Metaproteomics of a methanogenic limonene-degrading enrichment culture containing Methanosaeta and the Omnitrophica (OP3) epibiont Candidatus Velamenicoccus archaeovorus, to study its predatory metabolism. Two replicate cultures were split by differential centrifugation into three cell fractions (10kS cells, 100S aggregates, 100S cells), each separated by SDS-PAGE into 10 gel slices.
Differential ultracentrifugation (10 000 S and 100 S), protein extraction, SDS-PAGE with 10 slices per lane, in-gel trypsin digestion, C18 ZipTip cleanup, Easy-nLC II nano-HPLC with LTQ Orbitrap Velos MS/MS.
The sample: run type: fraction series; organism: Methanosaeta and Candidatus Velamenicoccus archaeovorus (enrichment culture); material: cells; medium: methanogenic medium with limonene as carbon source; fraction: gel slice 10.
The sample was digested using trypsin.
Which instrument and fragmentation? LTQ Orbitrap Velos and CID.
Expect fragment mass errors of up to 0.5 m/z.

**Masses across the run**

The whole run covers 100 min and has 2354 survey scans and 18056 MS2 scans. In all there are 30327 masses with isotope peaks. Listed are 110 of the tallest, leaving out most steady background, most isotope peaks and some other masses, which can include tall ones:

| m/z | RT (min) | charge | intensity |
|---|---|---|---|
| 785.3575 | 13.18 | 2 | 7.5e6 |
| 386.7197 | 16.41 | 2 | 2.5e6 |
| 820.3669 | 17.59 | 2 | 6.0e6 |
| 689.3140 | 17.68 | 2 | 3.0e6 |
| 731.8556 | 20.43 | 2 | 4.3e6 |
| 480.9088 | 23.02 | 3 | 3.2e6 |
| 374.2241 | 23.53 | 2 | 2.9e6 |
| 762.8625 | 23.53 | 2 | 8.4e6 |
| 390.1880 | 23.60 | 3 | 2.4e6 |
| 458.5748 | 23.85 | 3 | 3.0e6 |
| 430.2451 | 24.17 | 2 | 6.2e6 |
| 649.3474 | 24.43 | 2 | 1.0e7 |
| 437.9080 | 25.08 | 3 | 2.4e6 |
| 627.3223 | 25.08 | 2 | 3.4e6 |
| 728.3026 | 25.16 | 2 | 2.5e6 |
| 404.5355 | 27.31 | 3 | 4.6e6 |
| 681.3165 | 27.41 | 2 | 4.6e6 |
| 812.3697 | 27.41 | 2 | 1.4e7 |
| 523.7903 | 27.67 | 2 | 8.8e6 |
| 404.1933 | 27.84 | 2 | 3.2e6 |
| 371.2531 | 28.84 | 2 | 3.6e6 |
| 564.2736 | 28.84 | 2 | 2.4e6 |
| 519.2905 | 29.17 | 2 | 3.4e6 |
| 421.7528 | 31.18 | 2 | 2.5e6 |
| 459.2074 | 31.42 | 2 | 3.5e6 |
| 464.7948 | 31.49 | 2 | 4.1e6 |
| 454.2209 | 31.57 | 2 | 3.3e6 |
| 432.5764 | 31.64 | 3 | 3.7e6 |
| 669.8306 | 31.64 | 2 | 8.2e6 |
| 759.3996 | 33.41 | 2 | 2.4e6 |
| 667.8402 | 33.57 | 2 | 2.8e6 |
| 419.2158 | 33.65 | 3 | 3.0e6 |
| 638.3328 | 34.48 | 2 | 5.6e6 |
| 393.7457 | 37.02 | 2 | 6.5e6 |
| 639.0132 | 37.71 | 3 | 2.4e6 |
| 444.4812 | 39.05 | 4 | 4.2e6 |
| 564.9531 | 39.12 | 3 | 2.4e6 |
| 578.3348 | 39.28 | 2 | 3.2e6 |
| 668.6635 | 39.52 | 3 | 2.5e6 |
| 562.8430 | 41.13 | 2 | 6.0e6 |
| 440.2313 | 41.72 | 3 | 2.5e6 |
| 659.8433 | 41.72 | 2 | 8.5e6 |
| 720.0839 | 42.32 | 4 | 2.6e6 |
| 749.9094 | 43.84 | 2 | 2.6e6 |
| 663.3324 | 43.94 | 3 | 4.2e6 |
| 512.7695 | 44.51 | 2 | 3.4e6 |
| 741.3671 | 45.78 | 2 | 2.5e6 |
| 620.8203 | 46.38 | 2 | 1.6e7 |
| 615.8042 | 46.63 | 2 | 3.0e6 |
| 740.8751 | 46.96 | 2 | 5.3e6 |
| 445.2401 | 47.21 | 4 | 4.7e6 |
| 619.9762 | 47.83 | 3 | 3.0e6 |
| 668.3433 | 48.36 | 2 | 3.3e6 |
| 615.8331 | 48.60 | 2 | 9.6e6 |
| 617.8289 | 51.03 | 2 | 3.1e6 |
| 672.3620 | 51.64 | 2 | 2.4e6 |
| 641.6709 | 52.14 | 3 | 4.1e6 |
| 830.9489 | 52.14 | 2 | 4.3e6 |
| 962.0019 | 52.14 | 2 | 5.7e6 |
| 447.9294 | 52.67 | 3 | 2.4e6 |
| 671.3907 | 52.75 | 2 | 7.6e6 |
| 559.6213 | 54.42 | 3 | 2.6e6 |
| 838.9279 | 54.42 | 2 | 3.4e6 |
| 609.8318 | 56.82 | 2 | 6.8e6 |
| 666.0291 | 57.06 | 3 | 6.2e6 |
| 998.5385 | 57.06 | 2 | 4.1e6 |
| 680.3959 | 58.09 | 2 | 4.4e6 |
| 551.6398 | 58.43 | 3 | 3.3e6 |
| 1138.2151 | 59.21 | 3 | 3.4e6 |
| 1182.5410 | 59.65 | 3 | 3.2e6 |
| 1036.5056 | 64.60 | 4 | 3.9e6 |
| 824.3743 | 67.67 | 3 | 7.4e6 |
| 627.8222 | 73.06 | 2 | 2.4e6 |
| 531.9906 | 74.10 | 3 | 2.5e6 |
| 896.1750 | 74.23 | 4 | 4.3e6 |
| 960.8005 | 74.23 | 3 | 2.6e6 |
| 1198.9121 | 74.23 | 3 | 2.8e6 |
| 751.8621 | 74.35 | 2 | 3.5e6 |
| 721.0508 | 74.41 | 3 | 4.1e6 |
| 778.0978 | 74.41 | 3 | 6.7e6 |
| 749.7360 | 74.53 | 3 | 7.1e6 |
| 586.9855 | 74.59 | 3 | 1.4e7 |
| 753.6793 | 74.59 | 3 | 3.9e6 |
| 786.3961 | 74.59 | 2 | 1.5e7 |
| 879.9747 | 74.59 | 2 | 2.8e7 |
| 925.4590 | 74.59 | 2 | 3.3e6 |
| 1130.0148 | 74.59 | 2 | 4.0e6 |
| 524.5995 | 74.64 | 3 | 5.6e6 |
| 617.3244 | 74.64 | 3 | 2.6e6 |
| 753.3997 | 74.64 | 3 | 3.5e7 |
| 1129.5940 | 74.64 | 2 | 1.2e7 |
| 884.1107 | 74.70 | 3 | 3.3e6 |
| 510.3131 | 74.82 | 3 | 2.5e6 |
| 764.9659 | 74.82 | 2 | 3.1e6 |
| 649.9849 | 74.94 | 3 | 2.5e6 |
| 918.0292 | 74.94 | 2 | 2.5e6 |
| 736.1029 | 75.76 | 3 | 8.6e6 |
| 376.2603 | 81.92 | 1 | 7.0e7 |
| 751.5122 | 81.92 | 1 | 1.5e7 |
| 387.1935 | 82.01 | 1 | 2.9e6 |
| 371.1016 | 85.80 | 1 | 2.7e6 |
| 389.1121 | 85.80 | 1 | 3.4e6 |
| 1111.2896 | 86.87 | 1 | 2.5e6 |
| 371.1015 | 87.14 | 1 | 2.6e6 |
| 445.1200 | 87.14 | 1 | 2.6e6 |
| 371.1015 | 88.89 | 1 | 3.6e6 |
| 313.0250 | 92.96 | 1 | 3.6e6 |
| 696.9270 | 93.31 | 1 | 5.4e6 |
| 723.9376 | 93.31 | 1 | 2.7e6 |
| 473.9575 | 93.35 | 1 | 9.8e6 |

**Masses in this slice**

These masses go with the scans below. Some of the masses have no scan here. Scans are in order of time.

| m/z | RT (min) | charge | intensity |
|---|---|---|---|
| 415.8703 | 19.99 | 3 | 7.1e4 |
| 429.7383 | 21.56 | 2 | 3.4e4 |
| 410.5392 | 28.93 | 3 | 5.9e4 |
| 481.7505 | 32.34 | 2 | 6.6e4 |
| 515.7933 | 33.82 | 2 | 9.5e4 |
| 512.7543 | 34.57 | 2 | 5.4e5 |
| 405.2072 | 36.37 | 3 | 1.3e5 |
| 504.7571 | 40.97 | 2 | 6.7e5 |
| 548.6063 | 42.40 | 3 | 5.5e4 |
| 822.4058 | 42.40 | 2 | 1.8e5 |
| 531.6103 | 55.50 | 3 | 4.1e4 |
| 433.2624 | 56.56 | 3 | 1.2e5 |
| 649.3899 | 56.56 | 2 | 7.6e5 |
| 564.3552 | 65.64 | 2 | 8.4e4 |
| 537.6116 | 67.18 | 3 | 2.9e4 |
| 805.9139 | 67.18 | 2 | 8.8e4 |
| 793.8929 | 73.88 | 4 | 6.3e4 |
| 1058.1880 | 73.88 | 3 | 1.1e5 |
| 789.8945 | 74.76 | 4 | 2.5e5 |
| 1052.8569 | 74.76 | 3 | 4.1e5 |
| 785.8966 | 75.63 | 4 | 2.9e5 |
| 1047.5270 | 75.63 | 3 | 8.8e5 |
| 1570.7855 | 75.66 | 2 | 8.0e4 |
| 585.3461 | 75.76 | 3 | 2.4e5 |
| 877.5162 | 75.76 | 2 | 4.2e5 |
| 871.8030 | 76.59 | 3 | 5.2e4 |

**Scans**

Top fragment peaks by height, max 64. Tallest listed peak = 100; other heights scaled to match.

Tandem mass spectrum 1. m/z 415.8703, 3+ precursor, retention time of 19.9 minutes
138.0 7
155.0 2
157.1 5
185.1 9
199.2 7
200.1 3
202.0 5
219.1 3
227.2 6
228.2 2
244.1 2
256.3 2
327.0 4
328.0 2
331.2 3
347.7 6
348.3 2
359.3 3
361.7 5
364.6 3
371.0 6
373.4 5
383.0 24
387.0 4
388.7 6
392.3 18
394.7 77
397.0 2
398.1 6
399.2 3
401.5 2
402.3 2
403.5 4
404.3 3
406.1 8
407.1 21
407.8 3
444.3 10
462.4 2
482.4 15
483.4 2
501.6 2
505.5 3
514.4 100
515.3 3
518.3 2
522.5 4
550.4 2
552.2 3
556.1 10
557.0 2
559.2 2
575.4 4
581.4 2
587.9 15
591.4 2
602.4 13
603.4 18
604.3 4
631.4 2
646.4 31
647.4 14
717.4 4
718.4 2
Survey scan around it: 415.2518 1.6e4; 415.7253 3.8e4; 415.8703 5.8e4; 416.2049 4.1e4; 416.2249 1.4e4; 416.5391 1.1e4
What each peak is: 244.1 y2, 331.2 y3, 444.3 y4, 581.4 y5, 514.4 y9 2+, 587.9 y10 2+, 392.3 y10 3+, 219.1 b2, 552.2 b5
Proposed sequence: AM[+15.9949]GM[+15.9949]ELHISPK [very strong, 99%]

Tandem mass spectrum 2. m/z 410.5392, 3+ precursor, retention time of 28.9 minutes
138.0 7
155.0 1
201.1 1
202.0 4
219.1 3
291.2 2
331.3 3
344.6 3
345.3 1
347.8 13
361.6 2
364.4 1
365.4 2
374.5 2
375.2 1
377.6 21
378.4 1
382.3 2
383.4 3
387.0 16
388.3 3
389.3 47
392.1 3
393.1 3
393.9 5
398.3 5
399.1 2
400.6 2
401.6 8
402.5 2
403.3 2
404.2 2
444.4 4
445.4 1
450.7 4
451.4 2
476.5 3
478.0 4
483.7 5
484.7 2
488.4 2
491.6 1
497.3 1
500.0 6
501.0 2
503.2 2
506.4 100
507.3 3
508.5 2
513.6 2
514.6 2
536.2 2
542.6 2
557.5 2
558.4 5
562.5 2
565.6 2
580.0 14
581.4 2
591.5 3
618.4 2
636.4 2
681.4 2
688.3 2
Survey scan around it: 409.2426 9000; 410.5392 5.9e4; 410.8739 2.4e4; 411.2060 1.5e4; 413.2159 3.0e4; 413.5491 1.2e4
Relative to scan 1, this peptide measures about 15.99 Da lighter. Recurring here: that scan's b2, y3 and y4. Shifted by that mass, divided by the ion's charge: scan 1's b5 to 536.2, y9 2+ to 506.4, y10 2+ to 580.0, y10 3+ to 387.0.
What each peak is: 331.3 y3, 444.4 y4, 291.2 y5 2+, 347.8 y6 2+, 478.0 y8 2+, 506.4 y9 2+, 580.0 y10 2+, 387.0 y10 3+, 219.1 b2, 536.2 b5, 393.9 b7 2+, 389.3 b4-H2O, 445.4 y4 isotope
Proposed sequence: AM[+15.9949]GMELHISPK [very strong, 99%]

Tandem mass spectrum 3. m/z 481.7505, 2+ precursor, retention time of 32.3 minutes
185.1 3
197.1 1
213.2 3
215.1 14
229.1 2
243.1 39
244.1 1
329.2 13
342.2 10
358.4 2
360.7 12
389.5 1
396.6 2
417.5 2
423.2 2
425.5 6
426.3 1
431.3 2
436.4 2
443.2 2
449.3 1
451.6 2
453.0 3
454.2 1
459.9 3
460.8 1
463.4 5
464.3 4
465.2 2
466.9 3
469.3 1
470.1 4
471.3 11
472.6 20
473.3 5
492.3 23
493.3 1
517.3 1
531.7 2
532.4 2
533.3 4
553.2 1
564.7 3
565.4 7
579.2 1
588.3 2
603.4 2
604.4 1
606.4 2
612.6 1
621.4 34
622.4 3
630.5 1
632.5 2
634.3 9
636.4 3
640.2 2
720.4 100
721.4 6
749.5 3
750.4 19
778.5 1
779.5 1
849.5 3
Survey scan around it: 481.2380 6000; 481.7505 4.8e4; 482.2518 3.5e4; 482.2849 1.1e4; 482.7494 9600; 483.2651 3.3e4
What each peak is: 329.2 y3, 492.3 y4, 621.4 y5, 720.4 y6, 360.7 y6 2+, 849.5 y7, 425.5 y7 2+, 243.1 b2, 342.2 b3, 471.3 b4, 634.3 b5, 603.4 y5-H2O, 443.2 a4, 215.1 a2 or y2-NH3, 472.6 parent-H2O 2+, 493.3 y4 isotope, 622.4 y5 isotope, 721.4 y6 isotope
Proposed sequence: LEVEYPGR [very strong, 99%]

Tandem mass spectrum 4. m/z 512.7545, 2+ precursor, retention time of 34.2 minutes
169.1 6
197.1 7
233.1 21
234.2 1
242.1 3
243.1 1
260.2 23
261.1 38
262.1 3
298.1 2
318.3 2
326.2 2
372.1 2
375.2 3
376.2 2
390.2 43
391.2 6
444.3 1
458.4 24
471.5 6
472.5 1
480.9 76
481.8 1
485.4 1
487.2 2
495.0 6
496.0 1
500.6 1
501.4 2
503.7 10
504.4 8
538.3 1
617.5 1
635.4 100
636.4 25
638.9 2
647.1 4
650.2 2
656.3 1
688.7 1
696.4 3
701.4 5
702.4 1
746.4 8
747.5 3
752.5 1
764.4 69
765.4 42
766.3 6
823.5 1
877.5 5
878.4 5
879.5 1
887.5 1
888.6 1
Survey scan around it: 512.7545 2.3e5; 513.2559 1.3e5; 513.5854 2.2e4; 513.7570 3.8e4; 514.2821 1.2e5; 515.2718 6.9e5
What each peak is: 260.2 y2, 375.2 y3, 635.4 y5, 764.4 y6, 877.5 y7, 261.1 b2, 390.2 b3, 878.4 b7, 242.1 y2-H2O, 746.4 y6-H2O, 233.1 a2, 503.7 parent-H2O 2+, 391.2 b3 isotope, 636.4 y5 isotope, 747.5 y6-H2O isotope, 879.5 b7 isotope
Proposed sequence: M[+15.9949]LEPYDLK [very strong, 99%]

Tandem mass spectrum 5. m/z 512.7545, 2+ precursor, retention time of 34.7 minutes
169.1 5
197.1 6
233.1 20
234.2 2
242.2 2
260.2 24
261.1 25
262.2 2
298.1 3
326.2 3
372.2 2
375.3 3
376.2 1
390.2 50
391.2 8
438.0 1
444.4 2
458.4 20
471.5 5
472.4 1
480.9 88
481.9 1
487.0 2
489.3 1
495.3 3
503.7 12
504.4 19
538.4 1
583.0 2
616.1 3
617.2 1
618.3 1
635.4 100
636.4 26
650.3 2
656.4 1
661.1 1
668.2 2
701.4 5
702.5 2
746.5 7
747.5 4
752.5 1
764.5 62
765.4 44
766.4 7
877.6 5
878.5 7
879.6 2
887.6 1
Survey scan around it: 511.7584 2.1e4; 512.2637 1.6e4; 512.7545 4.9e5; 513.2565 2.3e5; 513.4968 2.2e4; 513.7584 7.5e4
Same precursor as scan 4 and at about the same time. The peaks in common include scan 4's b2, b3, b7, y2, y3, y5, y6 and y7.
What each peak is: 260.2 y2, 375.3 y3, 635.4 y5, 764.5 y6, 877.6 y7, 261.1 b2, 390.2 b3, 878.5 b7, 746.5 y6-H2O, 233.1 a2, 503.7 parent-H2O 2+, 391.2 b3 isotope, 636.4 y5 isotope, 879.6 b7 isotope
Proposed sequence: M[+15.9949]LEPYDLK [very strong, 99%]

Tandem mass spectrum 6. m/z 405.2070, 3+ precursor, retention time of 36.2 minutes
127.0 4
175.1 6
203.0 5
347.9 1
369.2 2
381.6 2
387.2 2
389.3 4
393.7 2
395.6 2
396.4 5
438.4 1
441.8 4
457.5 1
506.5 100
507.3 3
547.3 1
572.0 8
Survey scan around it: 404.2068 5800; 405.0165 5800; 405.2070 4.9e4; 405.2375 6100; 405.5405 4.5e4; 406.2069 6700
Against scan 2, the neutral mass is about 16.00 Da lighter. The peaks in common include that scan's y9 2+. Shifted by that mass, divided by the ion's charge: that scan's b2 to 203.0, y10 2+ to 572.0, y10 3+ to 381.6.
What each peak is: 506.5 y9 2+, 572.0 y10 2+, 381.6 y10 3+, 203.0 b2, 175.1 a2
Proposed sequence: AMGMELHISPK [strong, 90%]

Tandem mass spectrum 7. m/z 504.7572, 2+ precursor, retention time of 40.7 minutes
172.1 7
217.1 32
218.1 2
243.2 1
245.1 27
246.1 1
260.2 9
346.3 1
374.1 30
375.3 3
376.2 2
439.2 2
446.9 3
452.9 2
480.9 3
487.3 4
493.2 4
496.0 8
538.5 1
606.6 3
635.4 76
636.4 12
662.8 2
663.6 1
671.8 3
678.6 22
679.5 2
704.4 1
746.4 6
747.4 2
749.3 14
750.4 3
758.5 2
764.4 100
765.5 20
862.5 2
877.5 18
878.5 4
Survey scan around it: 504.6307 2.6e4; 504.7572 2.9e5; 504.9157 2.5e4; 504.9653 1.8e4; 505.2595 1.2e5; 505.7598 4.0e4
Against scan 4, the neutral mass is about 15.99 Da lighter. The peaks in common include scan 4's y2, y5, y6 and y7. Moved by the same mass: scan 4's b2 to 245.1, b3 to 374.1.
What each peak is: 260.2 y2, 635.4 y5, 764.4 y6, 877.5 y7, 439.2 y7 2+, 245.1 b2, 374.1 b3, 749.3 b6, 746.4 y6-H2O, 217.1 a2, 496.0 parent-H2O 2+, 636.4 y5 isotope, 750.4 b6 isotope, 765.5 y6 isotope, 878.5 y7 isotope
Proposed sequence: MLEPYDLK [very strong, 99%]

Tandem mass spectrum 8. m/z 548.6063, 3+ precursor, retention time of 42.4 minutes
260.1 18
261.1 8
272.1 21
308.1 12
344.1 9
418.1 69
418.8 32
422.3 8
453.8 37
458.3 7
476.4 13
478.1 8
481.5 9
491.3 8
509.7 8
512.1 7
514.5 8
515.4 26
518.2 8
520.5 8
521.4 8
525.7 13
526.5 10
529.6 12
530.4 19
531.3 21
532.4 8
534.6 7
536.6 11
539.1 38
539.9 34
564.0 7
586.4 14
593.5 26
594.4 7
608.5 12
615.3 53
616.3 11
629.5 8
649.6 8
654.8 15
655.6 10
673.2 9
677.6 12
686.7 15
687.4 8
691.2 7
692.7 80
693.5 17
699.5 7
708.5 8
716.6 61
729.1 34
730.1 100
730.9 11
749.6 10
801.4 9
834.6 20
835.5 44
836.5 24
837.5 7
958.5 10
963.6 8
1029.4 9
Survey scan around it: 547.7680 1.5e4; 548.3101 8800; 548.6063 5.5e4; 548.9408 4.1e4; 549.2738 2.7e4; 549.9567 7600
What each peak is: 272.1 y2, 518.2 y4, 615.3 y5, 801.4 y7, 529.6 y10 2+, 729.1 y15 2+, 458.3 b5, 586.4 b7, 673.2 b8, 422.3 b10 2+, 958.5 b11, 1029.4 b12, 564.0 b13 2+, 515.4 b12 2+ or b6, 629.5 y13 2+ or b14 2+, 616.3 y5 isotope
Proposed sequence: VSVTAGASGLDAPMDPR [very strong, 99%]

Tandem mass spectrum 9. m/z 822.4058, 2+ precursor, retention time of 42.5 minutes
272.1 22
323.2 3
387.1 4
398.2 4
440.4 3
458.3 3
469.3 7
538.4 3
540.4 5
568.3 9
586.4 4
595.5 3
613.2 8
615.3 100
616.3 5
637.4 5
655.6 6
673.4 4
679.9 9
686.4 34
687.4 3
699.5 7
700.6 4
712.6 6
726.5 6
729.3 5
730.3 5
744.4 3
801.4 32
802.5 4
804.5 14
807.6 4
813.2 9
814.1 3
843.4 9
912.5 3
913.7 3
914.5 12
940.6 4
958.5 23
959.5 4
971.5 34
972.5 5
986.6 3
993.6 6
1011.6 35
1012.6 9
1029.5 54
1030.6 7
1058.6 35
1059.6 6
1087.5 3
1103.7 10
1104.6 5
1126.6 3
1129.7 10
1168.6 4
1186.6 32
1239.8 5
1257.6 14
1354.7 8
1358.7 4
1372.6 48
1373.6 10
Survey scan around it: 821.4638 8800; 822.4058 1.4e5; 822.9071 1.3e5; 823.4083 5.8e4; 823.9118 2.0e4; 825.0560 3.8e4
The same neutral mass as scan 8, in a different charge state and at about the same time. Shared peaks include that scan's b5, b7, b8, b11, b12, y2, y5 and y7.
What each peak is: 272.1 y2, 615.3 y5, 686.4 y6, 801.4 y7, 914.5 y8, 971.5 y9, 1058.6 y10, 1129.7 y11, 1186.6 y12, 1358.7 y14, 679.9 y14 2+, 458.3 b5, 586.4 b7, 673.4 b8, 843.4 b10, 958.5 b11, 1029.5 b12, 1126.6 b13, 1372.6 b15, 1168.6 y12-H2O, 440.4 b5-H2O, 568.3 b7-H2O, 940.6 b11-H2O, 1011.6 b12-H2O, 1354.7 b15-H2O, 1257.6 y13 or b14, 813.2 parent-H2O 2+, 616.3 y5 isotope, 687.4 y6 isotope, 802.5 y7 isotope, 959.5 b11 isotope, 972.5 y9 isotope, 1012.6 b12-H2O isotope, 1030.6 b12 isotope, 1059.6 y10 isotope, 1373.6 b15 isotope
Proposed sequence: VSVTAGASGLDAPMDPR [very strong, 99%]

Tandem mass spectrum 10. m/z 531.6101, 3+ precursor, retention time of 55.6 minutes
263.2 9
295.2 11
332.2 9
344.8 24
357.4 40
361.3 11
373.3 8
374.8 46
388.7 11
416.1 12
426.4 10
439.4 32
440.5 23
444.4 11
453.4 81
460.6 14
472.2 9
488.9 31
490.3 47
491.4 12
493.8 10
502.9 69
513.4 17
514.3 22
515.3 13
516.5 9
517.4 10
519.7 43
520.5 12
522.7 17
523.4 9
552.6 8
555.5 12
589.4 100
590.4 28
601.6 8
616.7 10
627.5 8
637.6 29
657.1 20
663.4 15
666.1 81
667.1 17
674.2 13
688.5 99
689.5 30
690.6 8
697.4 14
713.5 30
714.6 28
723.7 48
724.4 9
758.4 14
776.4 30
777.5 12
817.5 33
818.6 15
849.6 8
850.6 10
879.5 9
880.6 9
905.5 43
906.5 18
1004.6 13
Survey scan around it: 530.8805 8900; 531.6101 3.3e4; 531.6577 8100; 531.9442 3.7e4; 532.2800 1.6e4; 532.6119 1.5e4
What each peak is: 361.3 y3, 490.3 y4, 589.4 y5, 295.2 y5 2+, 688.5 y6, 344.8 y6 2+, 817.5 y7, 523.4 y9 2+, 601.6 y10 2+, 666.1 y11 2+, 723.7 y12 2+, 263.2 b2, 663.4 b5, 332.2 b5 2+, 776.4 b6, 388.7 b6 2+, 905.5 b7, 453.4 b7 2+, 1004.6 b8, 502.9 b8 2+, 552.6 b9 2+, 758.4 b6-H2O, 493.8 b8-H2O 2+, 444.4 b7-H2O 2+ or y11 3+, 491.4 y4 isotope, 590.4 y5 isotope, 689.5 y6 isotope, 777.5 b6 isotope, 818.6 y7 isotope, 906.5 b7 isotope
Proposed sequence: FDERDIEVVETLK [very strong, 99%]

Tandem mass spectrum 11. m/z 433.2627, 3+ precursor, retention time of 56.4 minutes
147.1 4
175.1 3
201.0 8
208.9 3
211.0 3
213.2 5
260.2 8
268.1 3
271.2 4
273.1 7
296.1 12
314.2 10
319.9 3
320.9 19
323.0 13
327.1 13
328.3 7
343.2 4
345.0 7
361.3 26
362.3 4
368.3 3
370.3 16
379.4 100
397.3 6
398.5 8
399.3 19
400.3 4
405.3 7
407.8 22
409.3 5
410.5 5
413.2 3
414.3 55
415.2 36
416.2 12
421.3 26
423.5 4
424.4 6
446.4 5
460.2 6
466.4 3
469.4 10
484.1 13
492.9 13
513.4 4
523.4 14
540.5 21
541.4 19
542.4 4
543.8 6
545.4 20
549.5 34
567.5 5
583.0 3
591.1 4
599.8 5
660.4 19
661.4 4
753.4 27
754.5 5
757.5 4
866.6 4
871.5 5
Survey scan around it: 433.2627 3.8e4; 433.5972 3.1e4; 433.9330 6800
What each peak is: 147.1 y1, 361.3 y3, 407.8 y7 2+, 871.5 y8, 492.9 y9 2+, 549.5 y10 2+, 599.8 y11 2+, 201.0 b2, 314.2 b3, 484.1 b5, 405.3 b8 2+, 469.4 b9 2+, 343.2 y3-H2O, 540.5 y10-H2O 2+, 296.1 b3-H2O, 409.3 b4-H2O, 362.3 y3 isotope
Proposed sequence: VTIIGPDLKDVK [very strong, 99%]

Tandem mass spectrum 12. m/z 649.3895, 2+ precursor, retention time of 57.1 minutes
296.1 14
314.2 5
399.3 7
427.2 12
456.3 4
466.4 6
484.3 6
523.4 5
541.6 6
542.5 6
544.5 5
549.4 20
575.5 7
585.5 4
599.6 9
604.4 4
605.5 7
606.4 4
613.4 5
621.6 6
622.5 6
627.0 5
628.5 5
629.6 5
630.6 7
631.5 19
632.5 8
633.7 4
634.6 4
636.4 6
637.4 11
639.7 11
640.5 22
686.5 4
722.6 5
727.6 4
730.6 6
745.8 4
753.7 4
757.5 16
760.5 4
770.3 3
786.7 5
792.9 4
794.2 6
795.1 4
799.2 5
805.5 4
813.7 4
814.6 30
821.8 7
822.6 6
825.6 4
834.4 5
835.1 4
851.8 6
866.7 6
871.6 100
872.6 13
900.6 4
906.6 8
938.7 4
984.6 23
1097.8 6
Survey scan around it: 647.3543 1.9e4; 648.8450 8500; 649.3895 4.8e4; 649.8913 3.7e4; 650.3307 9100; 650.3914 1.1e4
Same neutral mass as scan 11, at another charge. Recurring here: that scan's b3, b5, y8 and y10 2+.
What each peak is: 814.6 y7, 871.6 y8, 984.6 y9, 1097.8 y10, 549.4 y10 2+, 314.2 b3, 427.2 b4, 484.3 b5, 585.5 y5-NH3, 296.1 b3-H2O, 466.4 b5-H2O, 456.3 a5, 640.5 parent-H2O 2+, 872.6 y8 isotope
Proposed sequence: VTIIGPDLKDVK [strong, 90%]

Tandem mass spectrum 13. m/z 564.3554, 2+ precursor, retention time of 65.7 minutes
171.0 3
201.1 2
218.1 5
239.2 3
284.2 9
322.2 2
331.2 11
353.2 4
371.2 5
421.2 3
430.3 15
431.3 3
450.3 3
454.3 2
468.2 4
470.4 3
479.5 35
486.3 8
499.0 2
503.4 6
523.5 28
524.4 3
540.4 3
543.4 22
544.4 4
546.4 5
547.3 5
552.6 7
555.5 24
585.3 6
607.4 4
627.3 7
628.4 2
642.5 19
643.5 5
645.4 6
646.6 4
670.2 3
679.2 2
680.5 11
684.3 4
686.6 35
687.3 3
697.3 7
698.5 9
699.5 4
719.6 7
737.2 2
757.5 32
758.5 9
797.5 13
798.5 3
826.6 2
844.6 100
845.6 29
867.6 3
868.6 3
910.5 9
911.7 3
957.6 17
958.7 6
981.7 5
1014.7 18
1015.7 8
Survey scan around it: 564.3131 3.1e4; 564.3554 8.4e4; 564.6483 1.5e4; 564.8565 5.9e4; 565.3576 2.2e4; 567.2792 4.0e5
What each peak is: 218.1 y2, 331.2 y3, 430.3 y4, 543.4 y5, 642.5 y6, 757.5 y7, 844.6 y8, 957.6 y9, 479.5 y9 2+, 1014.7 y10, 284.2 b3, 371.2 b4, 486.3 b5, 585.3 b6, 698.5 b7, 797.5 b8, 910.5 b9, 981.7 b10, 201.1 y2-NH3, 353.2 b4-H2O, 468.2 b5-H2O, 680.5 b7-H2O, 555.5 parent-H2O 2+, 431.3 y4 isotope, 544.4 y5 isotope, 643.5 y6 isotope, 699.5 b7 isotope, 758.5 y7 isotope, 798.5 b8 isotope, 845.6 y8 isotope, 911.7 b9 isotope, 958.7 y9 isotope, 1015.7 y10 isotope
Proposed sequence: LGISDVIVLAK [very strong, 99%]

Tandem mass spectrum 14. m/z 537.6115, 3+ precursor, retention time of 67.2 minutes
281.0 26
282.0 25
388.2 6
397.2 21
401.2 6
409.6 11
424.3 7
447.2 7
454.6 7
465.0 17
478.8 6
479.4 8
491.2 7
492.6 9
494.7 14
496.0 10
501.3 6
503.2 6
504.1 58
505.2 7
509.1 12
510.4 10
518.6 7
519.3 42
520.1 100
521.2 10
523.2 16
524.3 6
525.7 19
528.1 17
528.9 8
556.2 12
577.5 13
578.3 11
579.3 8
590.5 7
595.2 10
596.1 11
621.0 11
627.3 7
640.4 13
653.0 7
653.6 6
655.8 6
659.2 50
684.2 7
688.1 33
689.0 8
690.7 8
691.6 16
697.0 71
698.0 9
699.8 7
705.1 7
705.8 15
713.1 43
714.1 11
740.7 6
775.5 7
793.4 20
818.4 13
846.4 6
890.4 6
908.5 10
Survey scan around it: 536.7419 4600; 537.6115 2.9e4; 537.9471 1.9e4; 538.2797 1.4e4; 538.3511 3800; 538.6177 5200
What each peak is: 595.2 y4, 793.4 y6, 397.2 y6 2+, 908.5 y7, 454.6 y7 2+, 705.8 y11 2+, 556.2 b5, 818.4 b7, 409.6 b7 2+, 509.1 b9 2+, 519.3 y8-H2O 2+, 697.0 y11-H2O 2+
Proposed sequence: SIINQFDPTYVWK [strong, 90%]

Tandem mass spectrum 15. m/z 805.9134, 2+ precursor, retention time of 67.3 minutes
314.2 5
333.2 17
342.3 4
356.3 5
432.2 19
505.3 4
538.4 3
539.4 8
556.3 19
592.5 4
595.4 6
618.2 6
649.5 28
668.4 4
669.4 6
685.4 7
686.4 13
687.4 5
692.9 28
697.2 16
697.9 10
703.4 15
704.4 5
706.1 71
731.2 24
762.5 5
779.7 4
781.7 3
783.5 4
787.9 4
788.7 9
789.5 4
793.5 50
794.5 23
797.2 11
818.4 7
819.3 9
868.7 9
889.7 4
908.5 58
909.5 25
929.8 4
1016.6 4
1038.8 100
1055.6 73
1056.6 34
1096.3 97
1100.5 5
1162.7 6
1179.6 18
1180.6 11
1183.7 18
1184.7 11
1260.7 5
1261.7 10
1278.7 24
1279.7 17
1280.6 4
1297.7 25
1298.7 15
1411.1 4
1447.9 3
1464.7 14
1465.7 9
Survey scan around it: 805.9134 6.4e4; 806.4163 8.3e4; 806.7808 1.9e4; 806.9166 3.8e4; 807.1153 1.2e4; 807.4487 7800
Same neutral mass as scan 14, in a different charge state and at about the same time. Shared peaks include that scan's b5, b7, y4, y6, y7 and y11 2+.
What each peak is: 333.2 y2, 432.2 y3, 595.4 y4, 793.5 y6, 908.5 y7, 1055.6 y8, 1183.7 y9, 592.5 y9 2+, 1297.7 y10, 649.5 y10 2+, 706.1 y11 2+, 762.5 y12 2+, 314.2 b3, 556.3 b5, 703.4 b6, 818.4 b7, 1016.6 b9, 1179.6 b10, 1278.7 b11, 1464.7 b12, 538.4 b5-H2O, 539.4 b5-NH3, 685.4 b6-H2O, 686.4 b6-NH3, 1162.7 b10-NH3, 1260.7 b11-H2O, 1261.7 b11-NH3, 797.2 parent-H2O 2+, 687.4 b6-NH3 isotope, 704.4 b6 isotope, 794.5 y6 isotope, 909.5 y7 isotope, 1056.6 y8 isotope, 1180.6 b10 isotope, 1184.7 y9 isotope, 1298.7 y10 isotope, 1465.7 b12 isotope
Proposed sequence: SIINQFDPTYVWK [very strong, 99%]

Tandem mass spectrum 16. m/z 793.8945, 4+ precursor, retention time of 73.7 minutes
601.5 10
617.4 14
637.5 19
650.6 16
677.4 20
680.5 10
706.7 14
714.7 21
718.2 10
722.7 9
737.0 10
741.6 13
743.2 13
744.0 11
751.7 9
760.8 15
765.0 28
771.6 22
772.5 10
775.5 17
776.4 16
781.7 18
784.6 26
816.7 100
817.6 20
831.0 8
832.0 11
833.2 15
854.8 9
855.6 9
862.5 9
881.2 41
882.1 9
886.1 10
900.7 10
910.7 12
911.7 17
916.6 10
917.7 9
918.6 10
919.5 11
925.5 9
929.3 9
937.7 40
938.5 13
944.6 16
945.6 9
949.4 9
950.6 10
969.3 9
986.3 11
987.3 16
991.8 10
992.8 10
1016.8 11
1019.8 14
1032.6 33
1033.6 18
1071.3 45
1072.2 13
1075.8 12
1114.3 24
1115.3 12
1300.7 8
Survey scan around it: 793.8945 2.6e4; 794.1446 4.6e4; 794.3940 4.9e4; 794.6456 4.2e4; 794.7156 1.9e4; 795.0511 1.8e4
What each peak is: 617.4 y5, 916.6 y8, 816.7 y14 2+, 881.2 y15 2+, 937.7 y16 2+, 987.3 y17 2+, 1071.3 y19 2+, 677.4 b6, 862.5 b8, 919.5 b9, 1032.6 b10, 771.6 b15 2+, 950.6 b18 2+, 1033.6 b10 isotope
Proposed sequence: AEEIAYGQGLPAVIEPNM[+15.9949]PM[+15.9949]IDAIVEDVR [strong, 90%]

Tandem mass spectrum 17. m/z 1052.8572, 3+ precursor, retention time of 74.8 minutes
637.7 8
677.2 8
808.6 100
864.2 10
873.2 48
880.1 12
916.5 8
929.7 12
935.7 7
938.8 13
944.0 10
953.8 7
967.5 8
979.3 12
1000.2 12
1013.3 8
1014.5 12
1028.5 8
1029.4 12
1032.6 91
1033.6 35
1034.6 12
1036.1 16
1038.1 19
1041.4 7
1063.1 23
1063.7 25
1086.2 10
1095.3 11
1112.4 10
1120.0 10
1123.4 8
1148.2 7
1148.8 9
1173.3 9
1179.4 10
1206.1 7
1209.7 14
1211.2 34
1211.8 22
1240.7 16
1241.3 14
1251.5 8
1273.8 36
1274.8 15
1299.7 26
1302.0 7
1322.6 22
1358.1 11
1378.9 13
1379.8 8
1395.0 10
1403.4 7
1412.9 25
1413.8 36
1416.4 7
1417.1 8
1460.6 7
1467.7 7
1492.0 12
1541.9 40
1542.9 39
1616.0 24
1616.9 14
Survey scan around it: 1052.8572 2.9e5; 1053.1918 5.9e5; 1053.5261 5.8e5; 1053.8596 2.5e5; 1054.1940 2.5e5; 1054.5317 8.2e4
Relative to scan 16, this peptide measures about 16.00 Da lighter. Shared peaks include scan 16's b10 and y8. Shifted by that mass, divided by the ion's charge: that scan's y14 2+ to 808.6, y15 2+ to 873.2, y16 2+ to 929.7, y17 2+ to 979.3, y19 2+ to 1063.1.
What each peak is: 916.5 y8, 1273.8 y11, 637.7 y11 2+, 1616.0 y14, 808.6 y14 2+, 873.2 y15 2+, 929.7 y16 2+, 979.3 y17 2+, 1063.1 y19 2+, 1120.0 y20 2+, 1148.2 y21 2+, 1240.7 y23 2+, 1322.6 y24 2+, 1358.1 y25 2+, 1413.8 y26 2+, 1032.6 b10, 1299.7 b13, 1412.9 b14, 1541.9 b15, 1492.0 b28 2+, 864.2 y15-H2O 2+, 1112.4 b21-H2O 2+, 1014.5 y18 2+ or b10-H2O, 1033.6 b10 isotope, 1274.8 y11 isotope, 1542.9 b15 isotope, 1616.9 y14 isotope
Proposed sequence: AEEIAYGQGLPAVIEPNMPM[+15.9949]IDAIVEDVR [very strong, 98%]

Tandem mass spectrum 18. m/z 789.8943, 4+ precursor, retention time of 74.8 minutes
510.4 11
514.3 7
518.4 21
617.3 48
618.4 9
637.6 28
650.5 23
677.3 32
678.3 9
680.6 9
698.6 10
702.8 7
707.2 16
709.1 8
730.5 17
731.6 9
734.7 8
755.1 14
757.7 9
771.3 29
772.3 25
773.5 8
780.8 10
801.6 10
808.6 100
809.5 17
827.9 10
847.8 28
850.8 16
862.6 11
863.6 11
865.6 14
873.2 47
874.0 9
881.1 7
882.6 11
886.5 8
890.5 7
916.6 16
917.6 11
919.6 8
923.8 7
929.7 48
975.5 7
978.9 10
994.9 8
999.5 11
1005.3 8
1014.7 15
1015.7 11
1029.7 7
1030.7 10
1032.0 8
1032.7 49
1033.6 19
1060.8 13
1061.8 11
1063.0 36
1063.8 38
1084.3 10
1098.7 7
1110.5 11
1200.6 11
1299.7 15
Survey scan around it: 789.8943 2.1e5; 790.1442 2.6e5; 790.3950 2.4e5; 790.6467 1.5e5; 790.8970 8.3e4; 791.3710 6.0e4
The same neutral mass as scan 17, in a different charge state and at about the same time. Recurring here: that scan's b10, b13, y8, y11 2+, y14 2+, y15 2+, y16 2+ and y19 2+.
What each peak is: 518.4 y4, 617.3 y5, 730.5 y6, 801.6 y7, 916.6 y8, 1029.7 y9, 637.6 y11 2+, 702.8 y12 2+, 808.6 y14 2+, 873.2 y15 2+, 929.7 y16 2+, 1014.7 y18 2+, 1063.0 y19 2+, 514.3 b5, 677.3 b6, 862.6 b8, 919.6 b9, 1032.7 b10, 1200.6 b12, 1299.7 b13, 707.2 b14 2+, 618.4 y5 isotope, 678.3 b6 isotope, 731.6 y6 isotope, 917.6 y8 isotope, 1033.6 b10 isotope
Proposed sequence: AEEIAYGQGLPAVIEPNMPM[+15.9949]IDAIVEDVR [strong, 85%]; alternatively AEEIAYGQGLPAVIEPNM[+15.9949]PMIDAIVEDVR [very weak, 15%]
Positional isomers that this scan does not fully resolve.

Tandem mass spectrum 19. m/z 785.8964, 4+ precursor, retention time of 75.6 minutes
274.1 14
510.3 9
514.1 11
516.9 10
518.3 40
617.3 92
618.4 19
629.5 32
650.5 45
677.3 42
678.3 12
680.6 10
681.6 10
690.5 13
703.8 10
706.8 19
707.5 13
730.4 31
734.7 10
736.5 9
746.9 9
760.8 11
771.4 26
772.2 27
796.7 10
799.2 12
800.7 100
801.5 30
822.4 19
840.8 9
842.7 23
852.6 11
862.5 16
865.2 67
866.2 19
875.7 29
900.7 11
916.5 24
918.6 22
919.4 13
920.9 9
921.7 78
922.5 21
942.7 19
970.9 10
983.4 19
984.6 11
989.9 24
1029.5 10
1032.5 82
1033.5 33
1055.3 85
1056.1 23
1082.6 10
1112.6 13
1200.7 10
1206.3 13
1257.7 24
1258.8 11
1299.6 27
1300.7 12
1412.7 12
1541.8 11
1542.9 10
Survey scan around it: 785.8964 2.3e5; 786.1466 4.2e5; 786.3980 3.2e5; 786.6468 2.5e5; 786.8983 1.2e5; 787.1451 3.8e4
Relative to scan 18, this peptide measures about 15.99 Da lighter. Shared peaks include that scan's b12, b13, b14 2+, y4, y5, y6, y8 and y9. Shifted by that mass, divided by the ion's charge: that scan's y11 2+ to 629.5, y14 2+ to 800.7, y15 2+ to 865.2, y16 2+ to 921.7, y19 2+ to 1055.3.
What each peak is: 274.1 y2, 518.3 y4, 617.3 y5, 730.4 y6, 916.5 y8, 1029.5 y9, 1257.7 y11, 629.5 y11 2+, 800.7 y14 2+, 865.2 y15 2+, 921.7 y16 2+, 970.9 y17 2+, 1055.3 y19 2+, 677.3 b6, 862.5 b8, 1032.5 b10, 1200.7 b12, 1299.6 b13, 650.5 b13 2+, 1412.7 b14, 706.8 b14 2+, 1541.8 b15, 771.4 b15 2+, 942.7 b18 2+, 1206.3 b23 2+, 1112.6 b11-NH3, 618.4 y5 isotope, 678.3 b6 isotope, 1033.5 b10 isotope, 1258.8 y11 isotope, 1300.7 b13 isotope, 1542.9 b15 isotope
Proposed sequence: AEEIAYGQGLPAVIEPNMPMIDAIVEDVR [very strong, 99%]

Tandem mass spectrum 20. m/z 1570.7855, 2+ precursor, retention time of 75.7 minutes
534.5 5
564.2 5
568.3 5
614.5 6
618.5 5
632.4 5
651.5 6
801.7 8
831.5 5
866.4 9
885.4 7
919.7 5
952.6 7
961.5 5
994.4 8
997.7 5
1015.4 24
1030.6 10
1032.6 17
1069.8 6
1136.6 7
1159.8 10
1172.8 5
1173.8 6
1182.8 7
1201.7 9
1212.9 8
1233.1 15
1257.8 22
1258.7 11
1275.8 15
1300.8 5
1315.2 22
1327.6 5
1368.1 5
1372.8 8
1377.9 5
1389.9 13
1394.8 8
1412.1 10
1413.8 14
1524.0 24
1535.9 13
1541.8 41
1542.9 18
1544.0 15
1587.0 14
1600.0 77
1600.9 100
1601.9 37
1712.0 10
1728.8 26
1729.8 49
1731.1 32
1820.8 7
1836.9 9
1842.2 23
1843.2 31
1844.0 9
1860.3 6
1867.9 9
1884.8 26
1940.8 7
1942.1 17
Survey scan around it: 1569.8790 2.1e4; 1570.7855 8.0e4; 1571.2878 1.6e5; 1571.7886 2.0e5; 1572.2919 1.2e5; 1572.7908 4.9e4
The same neutral mass as scan 19, in a different charge state and at about the same time. The peaks in common include that scan's b10, b15 and y11.
What each peak is: 801.7 y7, 1257.8 y11, 1600.0 y14, 1728.8 y15, 1842.2 y16, 1233.1 y23 2+, 919.7 b9, 1032.6 b10, 1541.8 b15, 1712.0 y15-NH3, 997.7 y18-H2O 2+, 1015.4 b10-NH3, 1182.8 b12-H2O, 1394.8 b14-H2O, 1524.0 b15-H2O, 1172.8 a12, 1258.7 y11 isotope, 1542.9 b15 isotope, 1843.2 y16 isotope
Proposed sequence: AEEIAYGQGLPAVIEPNMPMIDAIVEDVR [strong, 90%]

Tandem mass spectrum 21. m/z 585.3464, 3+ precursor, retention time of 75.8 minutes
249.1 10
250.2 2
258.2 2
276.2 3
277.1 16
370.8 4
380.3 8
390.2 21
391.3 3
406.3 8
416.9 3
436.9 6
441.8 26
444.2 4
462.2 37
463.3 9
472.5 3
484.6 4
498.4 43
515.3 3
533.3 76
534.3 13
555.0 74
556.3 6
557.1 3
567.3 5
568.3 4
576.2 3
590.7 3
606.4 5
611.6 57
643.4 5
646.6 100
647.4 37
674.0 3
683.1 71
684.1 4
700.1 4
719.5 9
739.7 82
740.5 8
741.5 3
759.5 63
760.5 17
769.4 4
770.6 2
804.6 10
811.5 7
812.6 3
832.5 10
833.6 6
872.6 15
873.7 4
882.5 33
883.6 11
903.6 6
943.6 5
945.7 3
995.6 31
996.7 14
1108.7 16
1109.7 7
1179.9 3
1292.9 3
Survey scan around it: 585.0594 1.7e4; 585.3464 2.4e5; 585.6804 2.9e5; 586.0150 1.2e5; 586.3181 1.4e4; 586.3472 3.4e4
What each peak is: 811.5 y7, 406.3 y7 2+, 882.5 y8, 441.8 y8 2+, 995.6 y9, 498.4 y9 2+, 555.0 y10 2+, 759.5 b7, 872.6 b8, 436.9 b8 2+, 943.6 b9, 472.5 b9 2+, 643.4 b12 2+, 760.5 b7 isotope, 812.6 y7 isotope, 873.7 b8 isotope, 883.6 y8 isotope, 996.7 y9 isotope
Proposed sequence: AILYLANIASRVHLIS [very strong, 99%]

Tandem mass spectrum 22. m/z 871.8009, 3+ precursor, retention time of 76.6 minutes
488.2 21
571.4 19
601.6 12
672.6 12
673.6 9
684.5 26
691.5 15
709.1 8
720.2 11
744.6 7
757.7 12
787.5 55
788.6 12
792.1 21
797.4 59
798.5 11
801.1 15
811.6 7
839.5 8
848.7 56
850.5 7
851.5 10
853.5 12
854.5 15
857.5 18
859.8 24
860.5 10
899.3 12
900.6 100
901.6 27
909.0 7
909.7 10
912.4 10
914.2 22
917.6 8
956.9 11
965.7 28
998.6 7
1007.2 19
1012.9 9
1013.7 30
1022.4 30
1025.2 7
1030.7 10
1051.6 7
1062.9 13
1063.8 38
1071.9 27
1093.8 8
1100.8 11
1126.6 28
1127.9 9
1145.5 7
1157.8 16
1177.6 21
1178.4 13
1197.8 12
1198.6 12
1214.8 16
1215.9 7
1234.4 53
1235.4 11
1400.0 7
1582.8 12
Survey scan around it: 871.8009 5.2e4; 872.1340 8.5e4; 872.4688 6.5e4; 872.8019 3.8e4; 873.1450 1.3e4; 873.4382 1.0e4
What each peak is: 488.2 y4, 601.6 y5, 672.6 y6, 787.5 y7, 900.6 y8, 1013.7 y9, 1100.8 y10, 1157.8 y11, 1214.8 y12, 709.1 y14 2+, 744.6 y15 2+, 851.5 y17 2+, 909.0 y18 2+, 965.7 y19 2+, 1022.4 y20 2+, 1071.9 y21 2+, 571.4 b6, 684.5 b7, 797.4 b8, 912.4 b9, 1126.6 b11, 757.7 b16 2+, 801.1 b17 2+, 857.5 b18 2+, 914.2 b19 2+, 1007.2 b21 2+, 1063.8 b22 2+, 1177.6 b24 2+, 1234.4 b25 2+, 691.5 b14-H2O 2+, 720.2 b15-H2O 2+, 1582.8 b17-H2O, 792.1 b17-H2O 2+, 848.7 b18-H2O 2+, 1197.8 b12 or y12-NH3, 788.6 y7 isotope, 798.5 b8 isotope, 901.6 y8 isotope, 1215.9 y12 isotope
Proposed sequence: AGDEVVLLDDVATTGGSLIDAIEVLK [very strong, 99%]

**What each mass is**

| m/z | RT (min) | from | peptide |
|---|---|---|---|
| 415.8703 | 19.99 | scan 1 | AM[+15.9949]GM[+15.9949]ELHISPK |
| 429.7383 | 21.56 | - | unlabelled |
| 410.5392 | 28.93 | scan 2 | AM[+15.9949]GMELHISPK |
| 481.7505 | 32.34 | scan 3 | LEVEYPGR |
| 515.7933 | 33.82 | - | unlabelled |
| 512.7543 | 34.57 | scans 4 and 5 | M[+15.9949]LEPYDLK |
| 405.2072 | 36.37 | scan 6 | AMGMELHISPK |
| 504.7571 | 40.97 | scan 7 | MLEPYDLK |
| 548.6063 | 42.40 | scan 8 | VSVTAGASGLDAPMDPR |
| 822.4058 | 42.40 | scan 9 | VSVTAGASGLDAPMDPR |
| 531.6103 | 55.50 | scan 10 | FDERDIEVVETLK |
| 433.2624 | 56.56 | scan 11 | VTIIGPDLKDVK |
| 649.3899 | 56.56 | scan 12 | VTIIGPDLKDVK |
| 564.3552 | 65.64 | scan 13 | LGISDVIVLAK |
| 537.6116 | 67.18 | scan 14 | SIINQFDPTYVWK |
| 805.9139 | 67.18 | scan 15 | SIINQFDPTYVWK |
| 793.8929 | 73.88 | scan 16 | AEEIAYGQGLPAVIEPNM[+15.9949]PM[+15.9949]IDAIVEDVR |
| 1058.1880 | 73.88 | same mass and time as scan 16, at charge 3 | AEEIAYGQGLPAVIEPNM[+15.9949]PM[+15.9949]IDAIVEDVR |
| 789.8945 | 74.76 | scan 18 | AEEIAYGQGLPAVIEPNMPM[+15.9949]IDAIVEDVR (site uncertain) |
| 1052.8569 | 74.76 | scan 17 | AEEIAYGQGLPAVIEPNMPM[+15.9949]IDAIVEDVR |
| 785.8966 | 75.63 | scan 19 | AEEIAYGQGLPAVIEPNMPMIDAIVEDVR |
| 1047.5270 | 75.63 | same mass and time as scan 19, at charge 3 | AEEIAYGQGLPAVIEPNMPMIDAIVEDVR |
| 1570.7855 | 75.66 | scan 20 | AEEIAYGQGLPAVIEPNMPMIDAIVEDVR |
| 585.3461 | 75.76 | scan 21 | AILYLANIASRVHLIS |
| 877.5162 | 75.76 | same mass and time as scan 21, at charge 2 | AILYLANIASRVHLIS |
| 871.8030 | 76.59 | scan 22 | AGDEVVLLDDVATTGGSLIDAIEVLK |